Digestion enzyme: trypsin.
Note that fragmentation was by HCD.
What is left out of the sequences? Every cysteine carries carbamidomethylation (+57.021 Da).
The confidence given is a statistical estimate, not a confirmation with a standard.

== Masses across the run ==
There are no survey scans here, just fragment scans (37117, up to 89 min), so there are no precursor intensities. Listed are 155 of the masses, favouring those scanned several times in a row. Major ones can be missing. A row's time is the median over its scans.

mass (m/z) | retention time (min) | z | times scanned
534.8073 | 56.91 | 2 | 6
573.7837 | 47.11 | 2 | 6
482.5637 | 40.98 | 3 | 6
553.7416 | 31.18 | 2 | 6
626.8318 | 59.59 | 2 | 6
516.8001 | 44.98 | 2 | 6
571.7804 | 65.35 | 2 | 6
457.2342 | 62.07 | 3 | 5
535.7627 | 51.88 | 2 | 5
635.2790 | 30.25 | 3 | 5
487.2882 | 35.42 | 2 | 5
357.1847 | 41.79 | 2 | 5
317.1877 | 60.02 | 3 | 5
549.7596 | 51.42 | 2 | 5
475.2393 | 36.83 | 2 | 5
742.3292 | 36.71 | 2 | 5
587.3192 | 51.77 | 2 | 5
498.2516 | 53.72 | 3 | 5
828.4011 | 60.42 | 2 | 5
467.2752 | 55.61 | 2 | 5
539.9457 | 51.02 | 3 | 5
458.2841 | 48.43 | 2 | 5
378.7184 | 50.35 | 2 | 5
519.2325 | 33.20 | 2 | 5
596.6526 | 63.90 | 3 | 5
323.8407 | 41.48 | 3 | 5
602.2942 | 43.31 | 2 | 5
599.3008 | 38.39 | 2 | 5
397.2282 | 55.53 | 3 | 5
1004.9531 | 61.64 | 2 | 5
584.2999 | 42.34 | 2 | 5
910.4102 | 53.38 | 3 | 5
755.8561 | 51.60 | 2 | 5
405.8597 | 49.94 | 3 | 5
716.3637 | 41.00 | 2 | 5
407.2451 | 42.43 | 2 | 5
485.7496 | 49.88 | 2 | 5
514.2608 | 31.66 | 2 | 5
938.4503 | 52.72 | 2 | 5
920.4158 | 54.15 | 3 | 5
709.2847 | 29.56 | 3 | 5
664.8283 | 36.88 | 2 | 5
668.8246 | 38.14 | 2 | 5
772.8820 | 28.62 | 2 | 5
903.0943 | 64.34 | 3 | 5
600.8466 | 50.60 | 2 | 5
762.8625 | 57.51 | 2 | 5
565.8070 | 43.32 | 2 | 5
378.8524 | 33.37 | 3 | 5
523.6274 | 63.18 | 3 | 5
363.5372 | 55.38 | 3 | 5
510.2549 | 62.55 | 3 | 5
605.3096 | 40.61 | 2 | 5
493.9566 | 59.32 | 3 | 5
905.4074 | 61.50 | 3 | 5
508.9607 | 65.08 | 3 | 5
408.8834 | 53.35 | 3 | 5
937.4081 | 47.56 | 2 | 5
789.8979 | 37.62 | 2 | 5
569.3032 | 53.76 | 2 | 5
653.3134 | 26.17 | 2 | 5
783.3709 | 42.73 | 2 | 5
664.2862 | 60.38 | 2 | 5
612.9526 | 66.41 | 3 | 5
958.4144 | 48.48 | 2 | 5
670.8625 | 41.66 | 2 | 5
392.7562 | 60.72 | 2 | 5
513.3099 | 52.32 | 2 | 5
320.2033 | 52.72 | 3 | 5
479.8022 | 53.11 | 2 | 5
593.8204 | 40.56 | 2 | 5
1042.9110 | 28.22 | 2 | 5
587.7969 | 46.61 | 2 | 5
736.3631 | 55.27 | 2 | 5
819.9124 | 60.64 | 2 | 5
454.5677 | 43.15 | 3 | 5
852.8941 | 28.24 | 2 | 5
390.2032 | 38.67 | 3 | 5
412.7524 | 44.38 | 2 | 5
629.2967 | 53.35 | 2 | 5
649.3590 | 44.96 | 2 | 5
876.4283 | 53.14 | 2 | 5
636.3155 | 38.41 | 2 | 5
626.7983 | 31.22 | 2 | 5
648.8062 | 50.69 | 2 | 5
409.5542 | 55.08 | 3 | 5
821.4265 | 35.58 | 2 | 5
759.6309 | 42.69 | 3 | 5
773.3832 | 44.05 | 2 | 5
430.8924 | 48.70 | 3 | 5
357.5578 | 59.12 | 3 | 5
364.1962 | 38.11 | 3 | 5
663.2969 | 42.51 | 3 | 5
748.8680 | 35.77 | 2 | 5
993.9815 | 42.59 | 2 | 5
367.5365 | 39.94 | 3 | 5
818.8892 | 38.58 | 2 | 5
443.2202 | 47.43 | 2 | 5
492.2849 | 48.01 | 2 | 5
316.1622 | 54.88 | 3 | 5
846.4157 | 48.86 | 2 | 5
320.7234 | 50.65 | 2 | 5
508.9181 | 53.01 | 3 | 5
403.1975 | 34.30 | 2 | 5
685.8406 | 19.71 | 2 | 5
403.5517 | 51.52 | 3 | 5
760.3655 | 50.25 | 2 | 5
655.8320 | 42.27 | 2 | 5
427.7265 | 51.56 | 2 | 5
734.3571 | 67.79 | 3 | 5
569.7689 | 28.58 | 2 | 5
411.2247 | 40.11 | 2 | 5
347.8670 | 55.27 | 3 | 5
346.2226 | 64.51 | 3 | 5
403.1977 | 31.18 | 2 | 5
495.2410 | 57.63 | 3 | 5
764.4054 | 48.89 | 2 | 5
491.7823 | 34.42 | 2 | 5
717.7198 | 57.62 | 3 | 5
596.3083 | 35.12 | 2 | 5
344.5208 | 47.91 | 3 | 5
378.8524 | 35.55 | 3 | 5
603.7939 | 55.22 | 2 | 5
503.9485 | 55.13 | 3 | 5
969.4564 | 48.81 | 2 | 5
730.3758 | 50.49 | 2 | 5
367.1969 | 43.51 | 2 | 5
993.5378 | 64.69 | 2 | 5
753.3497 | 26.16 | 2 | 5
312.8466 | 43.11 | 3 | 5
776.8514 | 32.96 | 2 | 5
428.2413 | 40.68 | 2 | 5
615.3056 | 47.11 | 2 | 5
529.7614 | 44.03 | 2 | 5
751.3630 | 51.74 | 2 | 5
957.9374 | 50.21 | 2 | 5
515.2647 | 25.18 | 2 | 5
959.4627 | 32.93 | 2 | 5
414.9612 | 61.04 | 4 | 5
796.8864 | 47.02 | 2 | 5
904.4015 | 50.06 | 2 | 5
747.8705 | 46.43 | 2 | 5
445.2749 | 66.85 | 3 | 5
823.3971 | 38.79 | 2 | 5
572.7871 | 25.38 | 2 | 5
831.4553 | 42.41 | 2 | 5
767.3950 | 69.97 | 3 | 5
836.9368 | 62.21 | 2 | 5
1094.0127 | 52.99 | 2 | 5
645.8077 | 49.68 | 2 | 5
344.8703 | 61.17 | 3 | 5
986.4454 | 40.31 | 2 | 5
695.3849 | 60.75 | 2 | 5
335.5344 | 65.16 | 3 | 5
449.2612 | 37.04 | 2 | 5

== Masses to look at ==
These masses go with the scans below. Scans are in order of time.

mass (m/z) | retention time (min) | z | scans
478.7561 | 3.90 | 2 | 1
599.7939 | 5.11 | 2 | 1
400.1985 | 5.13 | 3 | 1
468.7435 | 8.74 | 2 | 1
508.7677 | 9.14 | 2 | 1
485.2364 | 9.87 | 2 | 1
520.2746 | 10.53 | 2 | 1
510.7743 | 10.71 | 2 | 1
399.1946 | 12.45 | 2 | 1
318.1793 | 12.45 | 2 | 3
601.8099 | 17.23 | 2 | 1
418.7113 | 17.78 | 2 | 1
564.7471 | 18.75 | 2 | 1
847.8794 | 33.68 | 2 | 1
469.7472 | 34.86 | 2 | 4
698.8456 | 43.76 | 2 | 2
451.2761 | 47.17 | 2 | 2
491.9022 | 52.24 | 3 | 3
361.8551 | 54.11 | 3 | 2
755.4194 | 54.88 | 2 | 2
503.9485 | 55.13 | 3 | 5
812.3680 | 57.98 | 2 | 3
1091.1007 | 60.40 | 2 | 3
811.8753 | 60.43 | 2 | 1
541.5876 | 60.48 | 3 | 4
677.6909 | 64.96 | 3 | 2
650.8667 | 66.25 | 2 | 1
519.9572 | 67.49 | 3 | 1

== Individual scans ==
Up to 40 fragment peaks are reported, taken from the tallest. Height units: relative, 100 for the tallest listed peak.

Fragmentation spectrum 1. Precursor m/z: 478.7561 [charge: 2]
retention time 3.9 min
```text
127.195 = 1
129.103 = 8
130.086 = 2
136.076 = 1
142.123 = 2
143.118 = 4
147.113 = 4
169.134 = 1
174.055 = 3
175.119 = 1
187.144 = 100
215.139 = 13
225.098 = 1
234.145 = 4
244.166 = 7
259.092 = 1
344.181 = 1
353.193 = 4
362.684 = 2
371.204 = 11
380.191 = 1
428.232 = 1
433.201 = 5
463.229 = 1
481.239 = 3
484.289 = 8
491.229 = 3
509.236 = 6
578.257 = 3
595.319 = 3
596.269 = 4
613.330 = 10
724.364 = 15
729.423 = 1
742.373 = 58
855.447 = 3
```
Best match: TIEEIHSK
Confidence in the match: confident
Peak identities:
y1-H2O: 129.10
y1-NH3: 130.09
y1: 147.11
a2: 187.14
b2: 215.14
HS internal: 225.10
y2: 234.15
EE internal: 259.09
b3: 344.18
y3-H2O: 353.19
y6-H2O++: 362.68
y3: 371.20
EIH internal: 380.19
y7++: 428.23
y4: 484.29
EEIH internal: 509.24
y5-H2O: 595.32
y5: 613.33
y6-H2O: 724.36
y6: 742.37

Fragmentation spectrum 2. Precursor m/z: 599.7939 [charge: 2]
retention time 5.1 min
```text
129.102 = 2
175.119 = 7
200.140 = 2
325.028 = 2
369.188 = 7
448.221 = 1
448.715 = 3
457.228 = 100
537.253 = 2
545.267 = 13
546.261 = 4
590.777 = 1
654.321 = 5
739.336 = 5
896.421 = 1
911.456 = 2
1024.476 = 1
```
Best match: VADPRDPASDR
Confidence in the match: fairly confident
Peak identities:
y1: 175.12
DPR internal: 369.19
y8-NH3++: 448.72
y8++: 457.23
y5: 545.27
b6: 654.32
y8-NH3: 896.42
b10: 1024.48

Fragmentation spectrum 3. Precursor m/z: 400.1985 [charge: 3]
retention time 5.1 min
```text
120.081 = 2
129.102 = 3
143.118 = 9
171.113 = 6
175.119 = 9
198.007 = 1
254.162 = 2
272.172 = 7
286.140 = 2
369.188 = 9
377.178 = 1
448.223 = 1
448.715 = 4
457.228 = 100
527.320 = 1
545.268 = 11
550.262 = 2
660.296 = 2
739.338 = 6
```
Same neutral mass as scan 2, at another charge and at about the same time. Recurring here: that scan's y1, y5 and y8++.
Best match: VADPRDPASDR
Confidence in the match: confident
Peak identities:
a2: 143.12
b2: 171.11
y1: 175.12
PR internal: 254.16
b3: 286.14
DPR internal: 369.19
y3: 377.18
y8-NH3++: 448.72
y8++: 457.23
y5: 545.27
y10++: 550.26
y6: 660.30

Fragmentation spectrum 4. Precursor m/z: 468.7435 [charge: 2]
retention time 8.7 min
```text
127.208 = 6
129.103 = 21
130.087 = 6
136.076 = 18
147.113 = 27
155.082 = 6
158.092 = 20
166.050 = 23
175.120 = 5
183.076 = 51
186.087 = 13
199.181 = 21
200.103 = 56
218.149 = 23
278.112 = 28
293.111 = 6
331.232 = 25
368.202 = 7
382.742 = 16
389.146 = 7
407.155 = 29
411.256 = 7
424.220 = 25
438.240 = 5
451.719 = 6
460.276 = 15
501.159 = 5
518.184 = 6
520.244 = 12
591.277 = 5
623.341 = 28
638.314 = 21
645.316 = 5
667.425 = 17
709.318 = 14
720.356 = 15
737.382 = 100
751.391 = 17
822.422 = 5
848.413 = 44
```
Best match: AQNYELAK
Confidence in the match: confident
Peak identities:
y1-H2O: 129.10
y1-NH3: 130.09
imm Y: 136.08
y1: 147.11
b2-NH3: 183.08
b2: 200.10
y2: 218.15
NY internal: 278.11
YE internal: 293.11
y3: 331.23
NYE-H2O internal: 389.15
NYE internal: 407.16
y7-H2O++: 424.22
y4: 460.28
NYEL internal: 520.24
y5: 623.34
y6-NH3: 720.36
y6: 737.38
y7-NH3: 848.41

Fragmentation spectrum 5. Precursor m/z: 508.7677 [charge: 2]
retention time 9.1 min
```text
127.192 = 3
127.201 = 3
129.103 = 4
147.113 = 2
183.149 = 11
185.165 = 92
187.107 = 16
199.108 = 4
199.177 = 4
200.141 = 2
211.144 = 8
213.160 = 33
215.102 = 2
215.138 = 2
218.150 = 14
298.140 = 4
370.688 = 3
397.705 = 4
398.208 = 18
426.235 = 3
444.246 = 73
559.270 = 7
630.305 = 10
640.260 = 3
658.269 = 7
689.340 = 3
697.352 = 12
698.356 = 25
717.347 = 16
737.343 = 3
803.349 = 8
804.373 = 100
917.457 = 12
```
Best match: VLSSADPEAK
Confidence in the match: confident
Peak identities:
y1-H2O: 129.10
y1: 147.11
a2: 185.17
y2-H2O: 200.14
b2: 213.16
y2: 218.15
PEA internal: 298.14
y4-H2O: 426.24
y4: 444.25
y5: 559.27
y6: 630.31
y7: 717.35
y8: 804.37
y9: 917.46

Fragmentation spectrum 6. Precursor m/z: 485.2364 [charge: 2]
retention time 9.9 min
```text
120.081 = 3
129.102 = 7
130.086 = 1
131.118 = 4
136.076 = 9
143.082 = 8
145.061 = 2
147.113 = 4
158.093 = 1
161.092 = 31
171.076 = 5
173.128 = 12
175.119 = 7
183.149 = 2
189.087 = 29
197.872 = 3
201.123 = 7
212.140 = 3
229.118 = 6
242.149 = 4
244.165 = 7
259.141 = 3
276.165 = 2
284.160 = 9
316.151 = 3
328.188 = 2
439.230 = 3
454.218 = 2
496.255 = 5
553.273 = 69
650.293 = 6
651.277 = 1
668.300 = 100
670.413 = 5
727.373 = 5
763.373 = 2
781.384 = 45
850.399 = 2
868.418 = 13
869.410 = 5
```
Best match: TSIDGGYTR
Confidence in the match: confident
Peak identities:
imm Y: 136.08
y1-NH3: 158.09
a2: 161.09
b2-H2O: 171.08
SI-CO internal: 173.13
y1: 175.12
b2: 189.09
SI internal: 201.12
ID internal: 229.12
y2-NH3: 259.14
y2: 276.17
b3-H2O: 284.16
SID internal: 316.15
y3: 439.23
y4: 496.26
y5: 553.27
y6-H2O: 650.29
y6-NH3: 651.28
y6: 668.30
y7-H2O: 763.37
y7: 781.38
y8-H2O: 850.40
y8: 868.42

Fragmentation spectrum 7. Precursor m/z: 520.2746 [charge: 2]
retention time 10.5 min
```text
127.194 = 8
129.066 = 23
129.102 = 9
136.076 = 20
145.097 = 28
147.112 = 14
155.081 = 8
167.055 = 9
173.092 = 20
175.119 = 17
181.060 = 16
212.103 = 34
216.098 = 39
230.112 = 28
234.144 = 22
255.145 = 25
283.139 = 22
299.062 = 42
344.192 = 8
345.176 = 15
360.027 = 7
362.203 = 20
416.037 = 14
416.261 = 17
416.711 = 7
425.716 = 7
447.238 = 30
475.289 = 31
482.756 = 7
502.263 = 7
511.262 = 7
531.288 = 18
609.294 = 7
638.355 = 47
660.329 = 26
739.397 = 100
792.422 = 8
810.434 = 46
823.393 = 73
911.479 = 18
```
Best match: GATATYLQSK
Confidence in the match: confident
Peak identities:
b2: 129.07
y1-H2O: 129.10
imm Y: 136.08
AT-CO internal: 145.10
y1: 147.11
AT-H2O internal: 155.08
AT internal: 173.09
b3-H2O: 212.10
QS internal: 216.10
b3: 230.11
y2: 234.14
b4-H2O: 283.14
y3-H2O: 344.19
y3-NH3: 345.18
y3: 362.20
y8-H2O++: 447.24
y4: 475.29
y9-H2O++: 482.76
p-H2O++: 511.26
y5: 638.36
b7-H2O: 660.33
y6: 739.40
y7-H2O: 792.42
y7: 810.43
y8: 911.48

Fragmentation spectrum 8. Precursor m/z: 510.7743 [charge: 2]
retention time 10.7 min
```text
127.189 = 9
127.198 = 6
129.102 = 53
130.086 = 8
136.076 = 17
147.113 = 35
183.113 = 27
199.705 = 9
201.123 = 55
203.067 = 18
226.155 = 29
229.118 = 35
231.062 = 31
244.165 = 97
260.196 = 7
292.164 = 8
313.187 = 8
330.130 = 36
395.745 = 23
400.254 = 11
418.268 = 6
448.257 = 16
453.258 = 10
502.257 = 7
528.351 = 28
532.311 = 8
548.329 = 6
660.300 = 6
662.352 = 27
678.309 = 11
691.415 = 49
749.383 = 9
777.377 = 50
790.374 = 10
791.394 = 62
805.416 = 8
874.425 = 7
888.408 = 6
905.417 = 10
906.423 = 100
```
Best match: DDVYKGVPK
Confidence in the match: confident
Peak identities:
y1-H2O: 129.10
y1-NH3: 130.09
imm Y: 136.08
y1: 147.11
a2: 203.07
y2-H2O: 226.16
b2: 231.06
y2: 244.17
YK internal: 292.16
b3: 330.13
y7++: 395.75
y4: 400.25
VYKG internal: 448.26
y8++: 453.26
p-NH3++: 502.26
y5: 528.35
b6-H2O: 660.30
b6: 678.31
y6: 691.42
a7: 749.38
b7: 777.38
b8: 874.43

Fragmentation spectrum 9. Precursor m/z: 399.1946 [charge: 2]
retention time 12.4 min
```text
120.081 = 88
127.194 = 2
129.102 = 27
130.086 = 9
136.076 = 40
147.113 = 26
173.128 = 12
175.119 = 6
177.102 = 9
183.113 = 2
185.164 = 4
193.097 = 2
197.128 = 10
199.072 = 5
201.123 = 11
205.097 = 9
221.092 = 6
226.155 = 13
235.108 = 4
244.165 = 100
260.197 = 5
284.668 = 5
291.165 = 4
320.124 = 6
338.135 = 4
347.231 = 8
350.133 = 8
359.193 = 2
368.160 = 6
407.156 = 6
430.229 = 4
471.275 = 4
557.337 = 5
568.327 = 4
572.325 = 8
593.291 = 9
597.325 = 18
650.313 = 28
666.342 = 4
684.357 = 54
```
Best match: FGYADPK
Confidence in the match: confident
Peak identities:
imm F: 120.08
y1-H2O: 129.10
y1-NH3: 130.09
imm Y: 136.08
y1: 147.11
a2: 177.10
GY-CO internal: 193.10
b2: 205.10
GY internal: 221.09
y2-H2O: 226.16
YA internal: 235.11
y2: 244.17
YAD internal: 350.13
y3: 359.19
b3: 368.16
GYAD internal: 407.16
y4: 430.23
y5: 593.29
y6: 650.31

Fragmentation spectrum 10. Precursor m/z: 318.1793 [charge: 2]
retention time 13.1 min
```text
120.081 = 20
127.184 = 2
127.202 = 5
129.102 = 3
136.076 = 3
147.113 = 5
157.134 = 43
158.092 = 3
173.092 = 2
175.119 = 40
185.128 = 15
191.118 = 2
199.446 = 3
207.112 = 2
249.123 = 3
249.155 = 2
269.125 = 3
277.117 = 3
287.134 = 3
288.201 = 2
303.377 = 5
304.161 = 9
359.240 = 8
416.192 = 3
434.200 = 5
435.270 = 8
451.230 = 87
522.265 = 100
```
Best match: unassigned

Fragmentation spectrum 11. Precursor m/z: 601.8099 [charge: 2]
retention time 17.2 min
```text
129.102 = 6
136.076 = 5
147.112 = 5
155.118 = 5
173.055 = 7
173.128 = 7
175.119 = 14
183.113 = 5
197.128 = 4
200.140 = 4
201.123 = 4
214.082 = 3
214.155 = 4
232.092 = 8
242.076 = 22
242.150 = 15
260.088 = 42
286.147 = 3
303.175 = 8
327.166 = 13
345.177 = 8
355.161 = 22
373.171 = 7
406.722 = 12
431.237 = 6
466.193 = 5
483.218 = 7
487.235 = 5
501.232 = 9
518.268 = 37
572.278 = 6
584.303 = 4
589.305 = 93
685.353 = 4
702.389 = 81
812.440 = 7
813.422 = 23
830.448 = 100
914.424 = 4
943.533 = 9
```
Best match: DGSIQIASQQR
Confidence in the match: confident
Peak identities:
b2: 173.06
SI-CO internal: 173.13
y1: 175.12
SI-H2O internal: 183.11
SI internal: 201.12
IQ-CO internal: 214.16
a3: 232.09
b3-H2O: 242.08
IQ internal: 242.15
b3: 260.09
y2-NH3: 286.15
y2: 303.18
a4: 345.18
b4-H2O: 355.16
b4: 373.17
y7-H2O++: 406.72
y3: 431.24
b5-H2O: 483.22
b5: 501.23
y4: 518.27
y5-NH3: 572.28
y5: 589.31
b7: 685.35
y6: 702.39
y7-H2O: 812.44
y7-NH3: 813.42
y7: 830.45
y8: 943.53

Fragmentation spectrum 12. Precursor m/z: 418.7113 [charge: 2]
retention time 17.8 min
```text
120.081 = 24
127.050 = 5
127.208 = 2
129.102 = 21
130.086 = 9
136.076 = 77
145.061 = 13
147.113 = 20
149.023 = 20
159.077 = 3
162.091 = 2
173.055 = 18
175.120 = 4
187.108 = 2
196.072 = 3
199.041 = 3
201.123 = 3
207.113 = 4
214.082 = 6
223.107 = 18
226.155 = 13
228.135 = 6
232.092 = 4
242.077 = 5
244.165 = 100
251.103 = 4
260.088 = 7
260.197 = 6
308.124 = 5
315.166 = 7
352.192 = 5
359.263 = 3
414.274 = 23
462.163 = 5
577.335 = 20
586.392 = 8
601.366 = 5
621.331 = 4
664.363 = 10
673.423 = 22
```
Best match: DGSYGIPK
Confidence in the match: confident
Peak identities:
y1-H2O: 129.10
y1-NH3: 130.09
imm Y: 136.08
a2: 145.06
y1: 147.11
b2: 173.06
SY-CO internal: 223.11
y2-H2O: 226.16
a3: 232.09
b3-H2O: 242.08
y2: 244.17
SY internal: 251.10
b3: 260.09
GSY internal: 308.12
y7-H2O++: 352.19
y4: 414.27
b5-H2O: 462.16
y5: 577.34
y6: 664.36

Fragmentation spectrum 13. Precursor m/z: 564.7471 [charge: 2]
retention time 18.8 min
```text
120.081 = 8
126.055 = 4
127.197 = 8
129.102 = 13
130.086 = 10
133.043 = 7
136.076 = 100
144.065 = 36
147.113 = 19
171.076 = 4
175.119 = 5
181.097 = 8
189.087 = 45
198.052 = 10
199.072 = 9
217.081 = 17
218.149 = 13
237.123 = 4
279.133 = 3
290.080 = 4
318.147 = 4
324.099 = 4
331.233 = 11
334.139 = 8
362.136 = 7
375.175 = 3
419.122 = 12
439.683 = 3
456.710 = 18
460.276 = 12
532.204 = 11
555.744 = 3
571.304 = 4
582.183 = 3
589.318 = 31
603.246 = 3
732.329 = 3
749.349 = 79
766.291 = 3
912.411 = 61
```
Best match: DTYCEELAK
Confidence in the match: confident
Peak identities:
y1-H2O: 129.10
y1-NH3: 130.09
imm C(cam): 133.04
imm Y: 136.08
y1: 147.11
a2: 189.09
b2-H2O: 199.07
b2: 217.08
y2: 218.15
CE internal: 290.08
YC internal: 324.10
y3: 331.23
b3-H2O: 362.14
y6++: 375.18
CEE internal: 419.12
y7++: 456.71
y4: 460.28
CEEL internal: 532.20
p-H2O++: 555.74
y5-H2O: 571.30
YCEE internal: 582.18
y5: 589.32
y6-NH3: 732.33
y6: 749.35
y7: 912.41

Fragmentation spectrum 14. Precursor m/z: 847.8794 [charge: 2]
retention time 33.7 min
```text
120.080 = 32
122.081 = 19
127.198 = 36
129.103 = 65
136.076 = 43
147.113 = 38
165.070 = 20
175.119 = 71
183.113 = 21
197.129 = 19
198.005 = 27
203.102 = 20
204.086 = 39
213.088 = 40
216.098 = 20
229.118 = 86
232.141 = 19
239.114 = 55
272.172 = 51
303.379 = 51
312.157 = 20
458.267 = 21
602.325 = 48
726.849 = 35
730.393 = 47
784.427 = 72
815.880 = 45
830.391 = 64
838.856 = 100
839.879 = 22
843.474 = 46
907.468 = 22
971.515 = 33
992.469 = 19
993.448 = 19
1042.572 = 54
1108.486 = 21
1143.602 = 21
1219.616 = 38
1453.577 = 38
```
Best match: M[+15.9949]CDETAQLQGEAIGR
Confidence in the match: confident
Peak identities:
y1: 175.12
y2: 232.14
y6: 602.33
y7: 730.39
p-CH4SO++: 815.88
p-H2O++: 838.86
y8: 843.47
y9: 971.52
y10: 1042.57
y11: 1143.60

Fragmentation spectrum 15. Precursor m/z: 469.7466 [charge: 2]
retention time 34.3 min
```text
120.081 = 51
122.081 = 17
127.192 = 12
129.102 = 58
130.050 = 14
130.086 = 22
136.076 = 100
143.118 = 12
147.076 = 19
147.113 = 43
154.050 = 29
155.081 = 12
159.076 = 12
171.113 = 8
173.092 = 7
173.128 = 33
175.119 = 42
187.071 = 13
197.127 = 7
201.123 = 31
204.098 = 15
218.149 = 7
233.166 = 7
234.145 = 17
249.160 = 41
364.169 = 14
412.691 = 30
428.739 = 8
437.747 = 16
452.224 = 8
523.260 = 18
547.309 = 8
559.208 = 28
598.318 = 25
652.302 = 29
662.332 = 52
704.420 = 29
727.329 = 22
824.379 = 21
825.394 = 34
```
Best match: LYDIEASK
Confidence in the match: confident
Peak identities:
y1-H2O: 129.10
y1-NH3: 130.09
imm Y: 136.08
y1: 147.11
y2: 234.15
a2: 249.16
y5: 547.31
y6: 662.33
y7: 825.39

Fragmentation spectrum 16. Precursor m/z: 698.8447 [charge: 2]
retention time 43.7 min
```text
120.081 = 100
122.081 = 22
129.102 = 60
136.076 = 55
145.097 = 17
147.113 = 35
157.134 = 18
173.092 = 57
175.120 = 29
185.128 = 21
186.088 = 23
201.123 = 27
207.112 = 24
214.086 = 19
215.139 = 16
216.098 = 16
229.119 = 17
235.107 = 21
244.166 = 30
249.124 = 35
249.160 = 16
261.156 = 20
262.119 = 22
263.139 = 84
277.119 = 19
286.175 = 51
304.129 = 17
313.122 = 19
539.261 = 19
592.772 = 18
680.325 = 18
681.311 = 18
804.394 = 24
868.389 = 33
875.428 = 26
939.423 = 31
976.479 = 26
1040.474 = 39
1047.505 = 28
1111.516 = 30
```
Best match: TAIATAAM[+15.9949]EM[+15.9949]LGGK
Confidence in the match: confident
Peak identities:
y1-H2O: 129.10
a2: 145.10
y1: 147.11
b2: 173.09
y3: 261.16
b3: 286.18
y8-CH4SO: 804.39
y8: 868.39
y9-CH4SO: 875.43
y9: 939.42
y10-CH4SO: 976.48
y10: 1040.47
y11: 1111.52

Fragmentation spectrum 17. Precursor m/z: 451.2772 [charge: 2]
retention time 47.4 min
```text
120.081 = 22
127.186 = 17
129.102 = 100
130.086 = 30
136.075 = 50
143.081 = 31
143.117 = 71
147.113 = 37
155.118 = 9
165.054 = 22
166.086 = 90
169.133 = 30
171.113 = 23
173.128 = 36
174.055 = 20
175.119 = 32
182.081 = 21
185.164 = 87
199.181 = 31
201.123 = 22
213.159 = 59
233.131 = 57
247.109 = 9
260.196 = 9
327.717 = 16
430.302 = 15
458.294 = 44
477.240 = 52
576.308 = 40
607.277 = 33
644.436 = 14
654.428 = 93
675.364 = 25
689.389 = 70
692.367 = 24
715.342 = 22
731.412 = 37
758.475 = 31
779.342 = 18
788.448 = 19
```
Best match: AANTLAIVK selected as M+1
Confidence in the match: leaning
Peak identities:
y1-H2O: 129.10
y1-NH3: 130.09
b2: 143.08
y1: 147.11
y4: 430.30
y6: 644.44
y7: 758.48

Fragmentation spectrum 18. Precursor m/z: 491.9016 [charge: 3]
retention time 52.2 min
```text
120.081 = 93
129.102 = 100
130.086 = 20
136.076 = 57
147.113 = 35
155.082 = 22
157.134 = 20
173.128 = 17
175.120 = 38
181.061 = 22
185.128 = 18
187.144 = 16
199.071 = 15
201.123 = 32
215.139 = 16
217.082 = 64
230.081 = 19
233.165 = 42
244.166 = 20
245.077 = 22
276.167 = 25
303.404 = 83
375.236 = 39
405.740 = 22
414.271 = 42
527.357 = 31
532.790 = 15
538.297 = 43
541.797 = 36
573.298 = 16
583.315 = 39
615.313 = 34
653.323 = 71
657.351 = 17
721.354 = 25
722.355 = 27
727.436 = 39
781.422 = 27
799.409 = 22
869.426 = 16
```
Best match: DEM[+15.9949]TSLKDYVTR
Confidence in the match: confident
Peak identities:
imm Y: 136.08
y1: 175.12
a2: 217.08
b2: 245.08
y2: 276.17
y3: 375.24
y9-H2O++: 532.79
y4: 538.30
y9++: 541.80
y10-CH4SO++: 583.32
y10++: 615.31
y5: 653.32
y6: 781.42

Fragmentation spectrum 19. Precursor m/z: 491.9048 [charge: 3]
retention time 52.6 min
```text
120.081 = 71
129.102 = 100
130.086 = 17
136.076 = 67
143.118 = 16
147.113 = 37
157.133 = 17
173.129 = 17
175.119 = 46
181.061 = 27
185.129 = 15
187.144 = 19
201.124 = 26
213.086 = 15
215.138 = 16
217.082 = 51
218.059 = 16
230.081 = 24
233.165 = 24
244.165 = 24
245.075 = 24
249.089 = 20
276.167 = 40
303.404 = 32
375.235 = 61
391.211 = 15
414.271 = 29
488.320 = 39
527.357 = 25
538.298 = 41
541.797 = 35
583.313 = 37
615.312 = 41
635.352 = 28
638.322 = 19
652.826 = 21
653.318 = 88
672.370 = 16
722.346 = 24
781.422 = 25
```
Same precursor as scan 18 and at about the same time. Shared peaks include scan 18's y1, y2, y3, y4, y5, y6, y9++ and y10++.
Best match: DEM[+15.9949]TSLKDYVTR
Confidence in the match: confident
Peak identities:
imm Y: 136.08
SL-CO internal: 173.13
y1: 175.12
SL internal: 201.12
a2: 217.08
b2: 245.08
M[+15.9949]T internal: 249.09
y2: 276.17
y3: 375.24
y6++: 391.21
y4: 538.30
y9++: 541.80
y10-CH4SO++: 583.31
y10++: 615.31
y5: 653.32
y6: 781.42

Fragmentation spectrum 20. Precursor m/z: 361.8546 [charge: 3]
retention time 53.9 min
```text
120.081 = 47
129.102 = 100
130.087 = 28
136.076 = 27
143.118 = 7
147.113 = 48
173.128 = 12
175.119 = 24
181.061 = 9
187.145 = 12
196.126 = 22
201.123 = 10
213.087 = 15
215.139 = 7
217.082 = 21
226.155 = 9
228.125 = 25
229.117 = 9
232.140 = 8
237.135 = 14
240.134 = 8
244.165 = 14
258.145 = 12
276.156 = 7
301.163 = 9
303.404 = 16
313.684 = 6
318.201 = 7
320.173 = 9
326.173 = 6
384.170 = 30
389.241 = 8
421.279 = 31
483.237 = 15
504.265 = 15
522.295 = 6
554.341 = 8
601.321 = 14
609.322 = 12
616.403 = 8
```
Best match: VHM[+15.9949]VPDLEK
Confidence in the match: confident
Peak identities:
y1-H2O: 129.10
y1-NH3: 130.09
y1: 147.11
b2: 237.14
y2-H2O: 258.15
y2: 276.16
y5++: 301.16
b3-CH4SO: 320.17
PDL internal: 326.17
b3: 384.17
y3: 389.24
b4: 483.24
y4: 504.27
y5: 601.32

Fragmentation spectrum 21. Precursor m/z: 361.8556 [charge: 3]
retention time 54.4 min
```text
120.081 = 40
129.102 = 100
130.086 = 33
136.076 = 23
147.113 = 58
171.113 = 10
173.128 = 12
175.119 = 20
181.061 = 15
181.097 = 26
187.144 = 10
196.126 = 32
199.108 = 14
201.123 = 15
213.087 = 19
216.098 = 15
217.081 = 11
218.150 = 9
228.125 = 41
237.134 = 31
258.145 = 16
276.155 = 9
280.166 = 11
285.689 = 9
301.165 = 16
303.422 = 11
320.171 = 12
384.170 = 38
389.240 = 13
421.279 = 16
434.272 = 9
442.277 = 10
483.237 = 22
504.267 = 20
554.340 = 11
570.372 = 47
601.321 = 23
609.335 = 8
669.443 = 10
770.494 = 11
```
Same precursor as scan 20 and at about the same time. Recurring here: scan 20's b3, b4, y1, y2, y3, y4, y5 and y5++.
Best match: VHM[+15.9949]VPDLEK
Confidence in the match: confident
Peak identities:
y1-H2O: 129.10
y1-NH3: 130.09
y1: 147.11
b2: 237.13
y2-H2O: 258.15
y2: 276.16
y5++: 301.17
b3-CH4SO: 320.17
b3: 384.17
y3: 389.24
b4: 483.24
y4: 504.27
y5: 601.32

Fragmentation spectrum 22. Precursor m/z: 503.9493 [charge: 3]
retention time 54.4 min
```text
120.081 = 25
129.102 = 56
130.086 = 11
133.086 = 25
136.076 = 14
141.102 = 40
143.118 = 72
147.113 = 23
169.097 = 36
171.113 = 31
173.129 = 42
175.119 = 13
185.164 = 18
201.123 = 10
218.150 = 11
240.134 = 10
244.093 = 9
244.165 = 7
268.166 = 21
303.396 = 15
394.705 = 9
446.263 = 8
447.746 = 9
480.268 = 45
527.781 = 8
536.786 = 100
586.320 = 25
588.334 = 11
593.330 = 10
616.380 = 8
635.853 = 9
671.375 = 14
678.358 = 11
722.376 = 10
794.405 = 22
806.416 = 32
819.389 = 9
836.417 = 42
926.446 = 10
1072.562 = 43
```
Best match: APAVVPSGDKIGEAAK
Confidence in the match: confident
Peak identities:
y1-H2O: 129.10
y1-NH3: 130.09
a2: 141.10
AV-CO internal: 143.12
y1: 147.11
b2: 169.10
AV internal: 171.11
y2-NH3: 201.12
y2: 218.15
b3: 240.13
PAV internal: 268.17
y15+++: 480.27
y11-H2O++: 527.78
y11++: 536.79
y12++: 586.32
y6: 588.33
y13++: 635.85
y14++: 671.38
b9: 794.41
y11: 1072.56

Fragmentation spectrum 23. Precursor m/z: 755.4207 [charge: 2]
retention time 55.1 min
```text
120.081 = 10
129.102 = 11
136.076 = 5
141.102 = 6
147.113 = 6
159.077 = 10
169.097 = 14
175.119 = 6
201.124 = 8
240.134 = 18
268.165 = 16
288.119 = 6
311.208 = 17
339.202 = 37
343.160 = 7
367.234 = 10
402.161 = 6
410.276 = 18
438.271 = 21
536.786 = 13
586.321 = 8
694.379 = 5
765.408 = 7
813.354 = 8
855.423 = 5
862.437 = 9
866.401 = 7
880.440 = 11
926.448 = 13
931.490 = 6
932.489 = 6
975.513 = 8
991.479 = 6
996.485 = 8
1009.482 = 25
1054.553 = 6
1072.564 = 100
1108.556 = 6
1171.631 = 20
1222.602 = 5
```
Same neutral mass as scan 22, at another charge. Shared peaks include scan 22's b2, b3, y1, y11, y11++ and y12++.
Best match: APAVVPSGDKIGEAAK
Confidence in the match: fairly confident
Peak identities:
y1-H2O: 129.10
a2: 141.10
y1: 147.11
b2: 169.10
y2-NH3: 201.12
b3: 240.13
PAV internal: 268.17
a4: 311.21
b4: 339.20
PAVV internal: 367.23
a5: 410.28
b5: 438.27
y11++: 536.79
y12++: 586.32
y10: 975.51
y11-H2O: 1054.55
y11: 1072.56
y12: 1171.63

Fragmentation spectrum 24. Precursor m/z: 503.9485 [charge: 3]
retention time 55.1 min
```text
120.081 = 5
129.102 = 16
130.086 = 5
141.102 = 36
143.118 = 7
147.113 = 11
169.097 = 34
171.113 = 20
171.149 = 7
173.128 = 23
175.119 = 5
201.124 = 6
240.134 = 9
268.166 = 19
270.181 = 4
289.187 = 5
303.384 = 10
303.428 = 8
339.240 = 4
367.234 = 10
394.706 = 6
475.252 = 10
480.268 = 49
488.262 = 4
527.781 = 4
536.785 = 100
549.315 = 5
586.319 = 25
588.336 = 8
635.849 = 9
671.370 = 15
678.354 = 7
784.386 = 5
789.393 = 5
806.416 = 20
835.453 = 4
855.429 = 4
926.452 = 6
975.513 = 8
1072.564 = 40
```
Same precursor as scan 22. Shared peaks include scan 22's y1, y6, y11, y11++, y12++, y13++, y14++ and y15+++.
Best match: APAVVPSGDKIGEAAK
Confidence in the match: confident
Peak identities:
y1-H2O: 129.10
y1-NH3: 130.09
a2: 141.10
AV-CO internal: 143.12
y1: 147.11
b2: 169.10
AV internal: 171.11
y2-NH3: 201.12
b3: 240.13
PAV internal: 268.17
AVV internal: 270.18
y3: 289.19
PAVV internal: 367.23
y5: 475.25
y15+++: 480.27
y10++: 488.26
y11-H2O++: 527.78
y11++: 536.79
y12++: 586.32
y6: 588.34
y13++: 635.85
y14++: 671.37
y10: 975.51
y11: 1072.56

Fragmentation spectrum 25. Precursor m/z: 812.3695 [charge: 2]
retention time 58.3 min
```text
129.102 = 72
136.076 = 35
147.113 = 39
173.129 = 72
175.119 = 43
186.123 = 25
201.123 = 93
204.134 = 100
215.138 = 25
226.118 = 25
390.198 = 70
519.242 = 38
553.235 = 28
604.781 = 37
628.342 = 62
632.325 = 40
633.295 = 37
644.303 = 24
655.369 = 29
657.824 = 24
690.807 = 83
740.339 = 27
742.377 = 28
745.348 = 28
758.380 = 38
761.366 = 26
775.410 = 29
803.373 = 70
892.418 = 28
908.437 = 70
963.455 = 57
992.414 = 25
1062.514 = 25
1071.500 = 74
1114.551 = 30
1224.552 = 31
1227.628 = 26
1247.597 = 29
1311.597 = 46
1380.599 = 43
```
Best match: GSVN[+0.9840]GHYFEIEGEGK
Confidence in the match: confident
Peak identities:
y1-H2O: 129.10
imm Y: 136.08
y1: 147.11
y2-H2O: 186.12
y2: 204.13
b3-H2O: 226.12
y4: 390.20
y5: 519.24
b6: 553.24
y10++: 604.78
y6: 632.33
y11++: 633.30
y12++: 690.81
y13++: 740.34
y7: 761.37
p-H2O++: 803.37
y8: 908.44
b9: 992.41
y9: 1071.50
y12: 1380.60

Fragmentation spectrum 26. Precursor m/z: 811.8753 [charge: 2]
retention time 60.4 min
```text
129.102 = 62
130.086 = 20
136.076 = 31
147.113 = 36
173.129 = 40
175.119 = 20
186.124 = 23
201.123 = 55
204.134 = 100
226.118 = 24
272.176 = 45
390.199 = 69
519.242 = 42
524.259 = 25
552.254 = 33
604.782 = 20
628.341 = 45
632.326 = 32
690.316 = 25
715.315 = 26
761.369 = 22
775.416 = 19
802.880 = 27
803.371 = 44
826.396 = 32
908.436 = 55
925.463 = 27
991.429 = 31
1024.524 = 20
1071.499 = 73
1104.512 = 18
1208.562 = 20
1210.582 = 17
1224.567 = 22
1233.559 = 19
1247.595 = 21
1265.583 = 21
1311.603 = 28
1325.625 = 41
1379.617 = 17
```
Compared with scan 25, this peptide measures about 0.99 Da lighter. Recurring here: that scan's y2, y4, y5, y6, y7, y8, y9 and y10++. Moved by the same mass, divided by the ion's charge: scan 25's b6 to 552.25, b9 to 991.43, y12 to 1379.62, y12++ to 690.32.
Best match: GSVNGHYFEIEGEGK
Confidence in the match: confident
Peak identities:
y1-H2O: 129.10
y1-NH3: 130.09
imm Y: 136.08
y1: 147.11
y2-H2O: 186.12
y2: 204.13
b3-H2O: 226.12
y4: 390.20
y5: 519.24
a6: 524.26
b6: 552.25
y10++: 604.78
y6: 632.33
y12++: 690.32
b7: 715.32
y7: 761.37
p-NH3++: 803.37
y8: 908.44
b9: 991.43
y9: 1071.50
b10: 1104.51
y10: 1208.56
b11: 1233.56
y11: 1265.58
y12: 1379.62

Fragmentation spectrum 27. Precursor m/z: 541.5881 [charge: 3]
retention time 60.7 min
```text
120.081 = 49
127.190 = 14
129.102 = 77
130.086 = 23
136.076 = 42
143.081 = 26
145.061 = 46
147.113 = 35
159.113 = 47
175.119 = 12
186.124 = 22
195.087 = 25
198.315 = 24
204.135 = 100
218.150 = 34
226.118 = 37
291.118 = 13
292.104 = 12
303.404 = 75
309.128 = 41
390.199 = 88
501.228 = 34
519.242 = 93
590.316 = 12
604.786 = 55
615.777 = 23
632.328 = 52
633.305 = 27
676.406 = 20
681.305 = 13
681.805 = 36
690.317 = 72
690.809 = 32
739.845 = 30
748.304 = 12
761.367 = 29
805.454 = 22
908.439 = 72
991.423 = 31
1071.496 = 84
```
Same neutral mass as scan 26, at another charge and at about the same time. Shared peaks include that scan's y4, y5, y6, y7, y8, y9, y10++ and y12++.
Best match: GSVNGHYFEIEGEGK
Confidence in the match: confident
Peak identities:
imm F: 120.08
y1-H2O: 129.10
y1-NH3: 130.09
imm Y: 136.08
b2: 145.06
y1: 147.11
y2-H2O: 186.12
GH internal: 195.09
y2: 204.14
b3-H2O: 226.12
y4: 390.20
y5-H2O: 501.23
y5: 519.24
y10++: 604.79
y6: 632.33
y11++: 633.31
y12-H2O++: 681.31
y12-NH3++: 681.81
y12++: 690.32
y13++: 739.85
y7: 761.37
y8: 908.44
b9: 991.42
y9: 1071.50

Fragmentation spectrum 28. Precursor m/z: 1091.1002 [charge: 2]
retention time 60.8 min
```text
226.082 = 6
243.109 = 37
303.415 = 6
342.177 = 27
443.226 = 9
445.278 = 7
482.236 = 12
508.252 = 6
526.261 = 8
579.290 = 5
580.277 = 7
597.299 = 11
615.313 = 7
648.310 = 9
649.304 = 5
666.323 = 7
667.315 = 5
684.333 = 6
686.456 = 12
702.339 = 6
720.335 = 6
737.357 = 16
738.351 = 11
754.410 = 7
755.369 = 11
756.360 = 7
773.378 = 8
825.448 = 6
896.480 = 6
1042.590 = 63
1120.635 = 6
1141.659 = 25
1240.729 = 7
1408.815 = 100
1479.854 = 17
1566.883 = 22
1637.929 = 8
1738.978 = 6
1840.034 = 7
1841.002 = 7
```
Best match: NQVTTASAPAVVPSGDKIGVAAK
Confidence in the match: confident
Peak identities:
b2-NH3: 226.08
b2: 243.11
b3: 342.18
b4: 443.23
y5: 445.28
b5-H2O: 526.26
b6-H2O: 597.30
b6: 615.31
b7-H2O: 684.33
y7: 686.46
b7: 702.34
b8-H2O: 755.37
b8-NH3: 756.36
b8: 773.38
y11: 1042.59
y12: 1141.66
y13: 1240.73
y15: 1408.82
y16: 1479.85
y17: 1566.88
y18: 1637.93
y19: 1738.98
y20: 1840.03

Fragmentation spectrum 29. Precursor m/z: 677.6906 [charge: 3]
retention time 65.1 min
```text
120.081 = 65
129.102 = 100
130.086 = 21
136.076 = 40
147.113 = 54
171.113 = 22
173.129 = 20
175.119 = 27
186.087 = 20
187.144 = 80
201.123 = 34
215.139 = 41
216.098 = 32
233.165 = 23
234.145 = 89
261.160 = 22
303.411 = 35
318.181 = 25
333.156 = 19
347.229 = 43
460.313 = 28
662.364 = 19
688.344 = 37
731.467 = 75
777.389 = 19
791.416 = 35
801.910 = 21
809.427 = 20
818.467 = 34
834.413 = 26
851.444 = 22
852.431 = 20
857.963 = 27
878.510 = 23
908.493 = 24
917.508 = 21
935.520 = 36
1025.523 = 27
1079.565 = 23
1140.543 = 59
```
Best match: NTTPTLLDVTQSEEKLNK
Confidence in the match: fairly confident
Peak identities:
y1-H2O: 129.10
y1-NH3: 130.09
y1: 147.11
b2: 216.10
y2: 261.16
y14++: 809.43
y15++: 857.96
y16++: 908.49

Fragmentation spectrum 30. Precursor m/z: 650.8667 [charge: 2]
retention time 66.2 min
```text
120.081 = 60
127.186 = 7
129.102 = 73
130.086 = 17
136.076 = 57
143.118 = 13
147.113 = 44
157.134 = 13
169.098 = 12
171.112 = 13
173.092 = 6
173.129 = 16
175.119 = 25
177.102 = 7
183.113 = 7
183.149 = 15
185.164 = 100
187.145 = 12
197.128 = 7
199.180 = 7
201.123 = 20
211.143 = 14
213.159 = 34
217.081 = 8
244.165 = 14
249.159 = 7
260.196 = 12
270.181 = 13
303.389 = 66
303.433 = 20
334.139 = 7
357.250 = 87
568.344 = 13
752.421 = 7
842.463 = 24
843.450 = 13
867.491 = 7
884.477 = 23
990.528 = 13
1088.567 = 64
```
Best match: VLGFDQNGIPLK
Confidence in the match: confident
Peak identities:
imm F: 120.08
y1-H2O: 129.10
y1-NH3: 130.09
LG-CO internal: 143.12
y1: 147.11
LG internal: 171.11
IP-CO internal: 183.15
a2: 185.16
IP internal: 211.14
b2: 213.16
y2: 260.20
b3: 270.18
y3: 357.25
y8: 884.48
y10: 1088.57

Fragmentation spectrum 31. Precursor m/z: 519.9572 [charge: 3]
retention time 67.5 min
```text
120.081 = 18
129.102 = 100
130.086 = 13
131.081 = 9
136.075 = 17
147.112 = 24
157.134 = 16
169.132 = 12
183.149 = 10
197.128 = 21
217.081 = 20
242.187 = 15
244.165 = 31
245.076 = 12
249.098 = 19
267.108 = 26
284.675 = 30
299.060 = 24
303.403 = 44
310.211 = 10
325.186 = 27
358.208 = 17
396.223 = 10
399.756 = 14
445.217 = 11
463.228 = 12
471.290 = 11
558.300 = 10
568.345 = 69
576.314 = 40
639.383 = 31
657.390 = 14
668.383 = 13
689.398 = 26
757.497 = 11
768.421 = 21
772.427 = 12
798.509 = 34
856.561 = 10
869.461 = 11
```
Best match: EHPVLLTEAPLNPK
Confidence in the match: confident
Peak identities:
y1-H2O: 129.10
y1-NH3: 130.09
y1: 147.11
PV-CO internal: 169.13
PV internal: 197.13
y2: 244.17
b2-H2O: 249.10
b2: 267.11
y5++: 284.68
PVL internal: 310.21
PLN internal: 325.19
y3: 358.21
APLN internal: 396.22
b4-H2O: 445.22
b4: 463.23
y4: 471.29
b5-H2O: 558.30
y5: 568.35
b5: 576.31
y6: 639.38
b6: 689.40
y7: 768.42
b7-H2O: 772.43
y8: 869.46

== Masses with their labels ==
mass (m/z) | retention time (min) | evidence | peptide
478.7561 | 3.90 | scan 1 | TIEEIHSK
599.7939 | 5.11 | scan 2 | VADPRDPASDR
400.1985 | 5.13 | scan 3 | VADPRDPASDR
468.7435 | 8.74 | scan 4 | AQNYELAK
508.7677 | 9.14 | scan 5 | VLSSADPEAK
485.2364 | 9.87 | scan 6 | TSIDGGYTR
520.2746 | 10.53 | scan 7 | GATATYLQSK
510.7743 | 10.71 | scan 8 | DDVYKGVPK
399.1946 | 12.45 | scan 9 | FGYADPK
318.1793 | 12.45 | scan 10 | unknown
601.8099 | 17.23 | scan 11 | DGSIQIASQQR
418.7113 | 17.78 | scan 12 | DGSYGIPK
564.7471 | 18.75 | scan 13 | DTYCEELAK
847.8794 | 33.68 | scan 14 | M[+15.9949]CDETAQLQGEAIGR
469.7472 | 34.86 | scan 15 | LYDIEASK
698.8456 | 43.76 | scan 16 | TAIATAAM[+15.9949]EM[+15.9949]LGGK
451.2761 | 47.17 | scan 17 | AANTLAIVK selected as M+1 (uncertain)
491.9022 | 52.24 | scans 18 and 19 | DEM[+15.9949]TSLKDYVTR
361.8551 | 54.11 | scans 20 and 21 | VHM[+15.9949]VPDLEK
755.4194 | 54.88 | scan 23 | APAVVPSGDKIGEAAK
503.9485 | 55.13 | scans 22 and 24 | APAVVPSGDKIGEAAK
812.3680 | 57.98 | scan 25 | GSVN[+0.9840]GHYFEIEGEGK
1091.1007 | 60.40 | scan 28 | NQVTTASAPAVVPSGDKIGVAAK
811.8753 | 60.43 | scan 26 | GSVNGHYFEIEGEGK
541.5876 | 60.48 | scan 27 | GSVNGHYFEIEGEGK
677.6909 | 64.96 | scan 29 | NTTPTLLDVTQSEEKLNK
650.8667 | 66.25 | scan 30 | VLGFDQNGIPLK
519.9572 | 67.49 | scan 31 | EHPVLLTEAPLNPK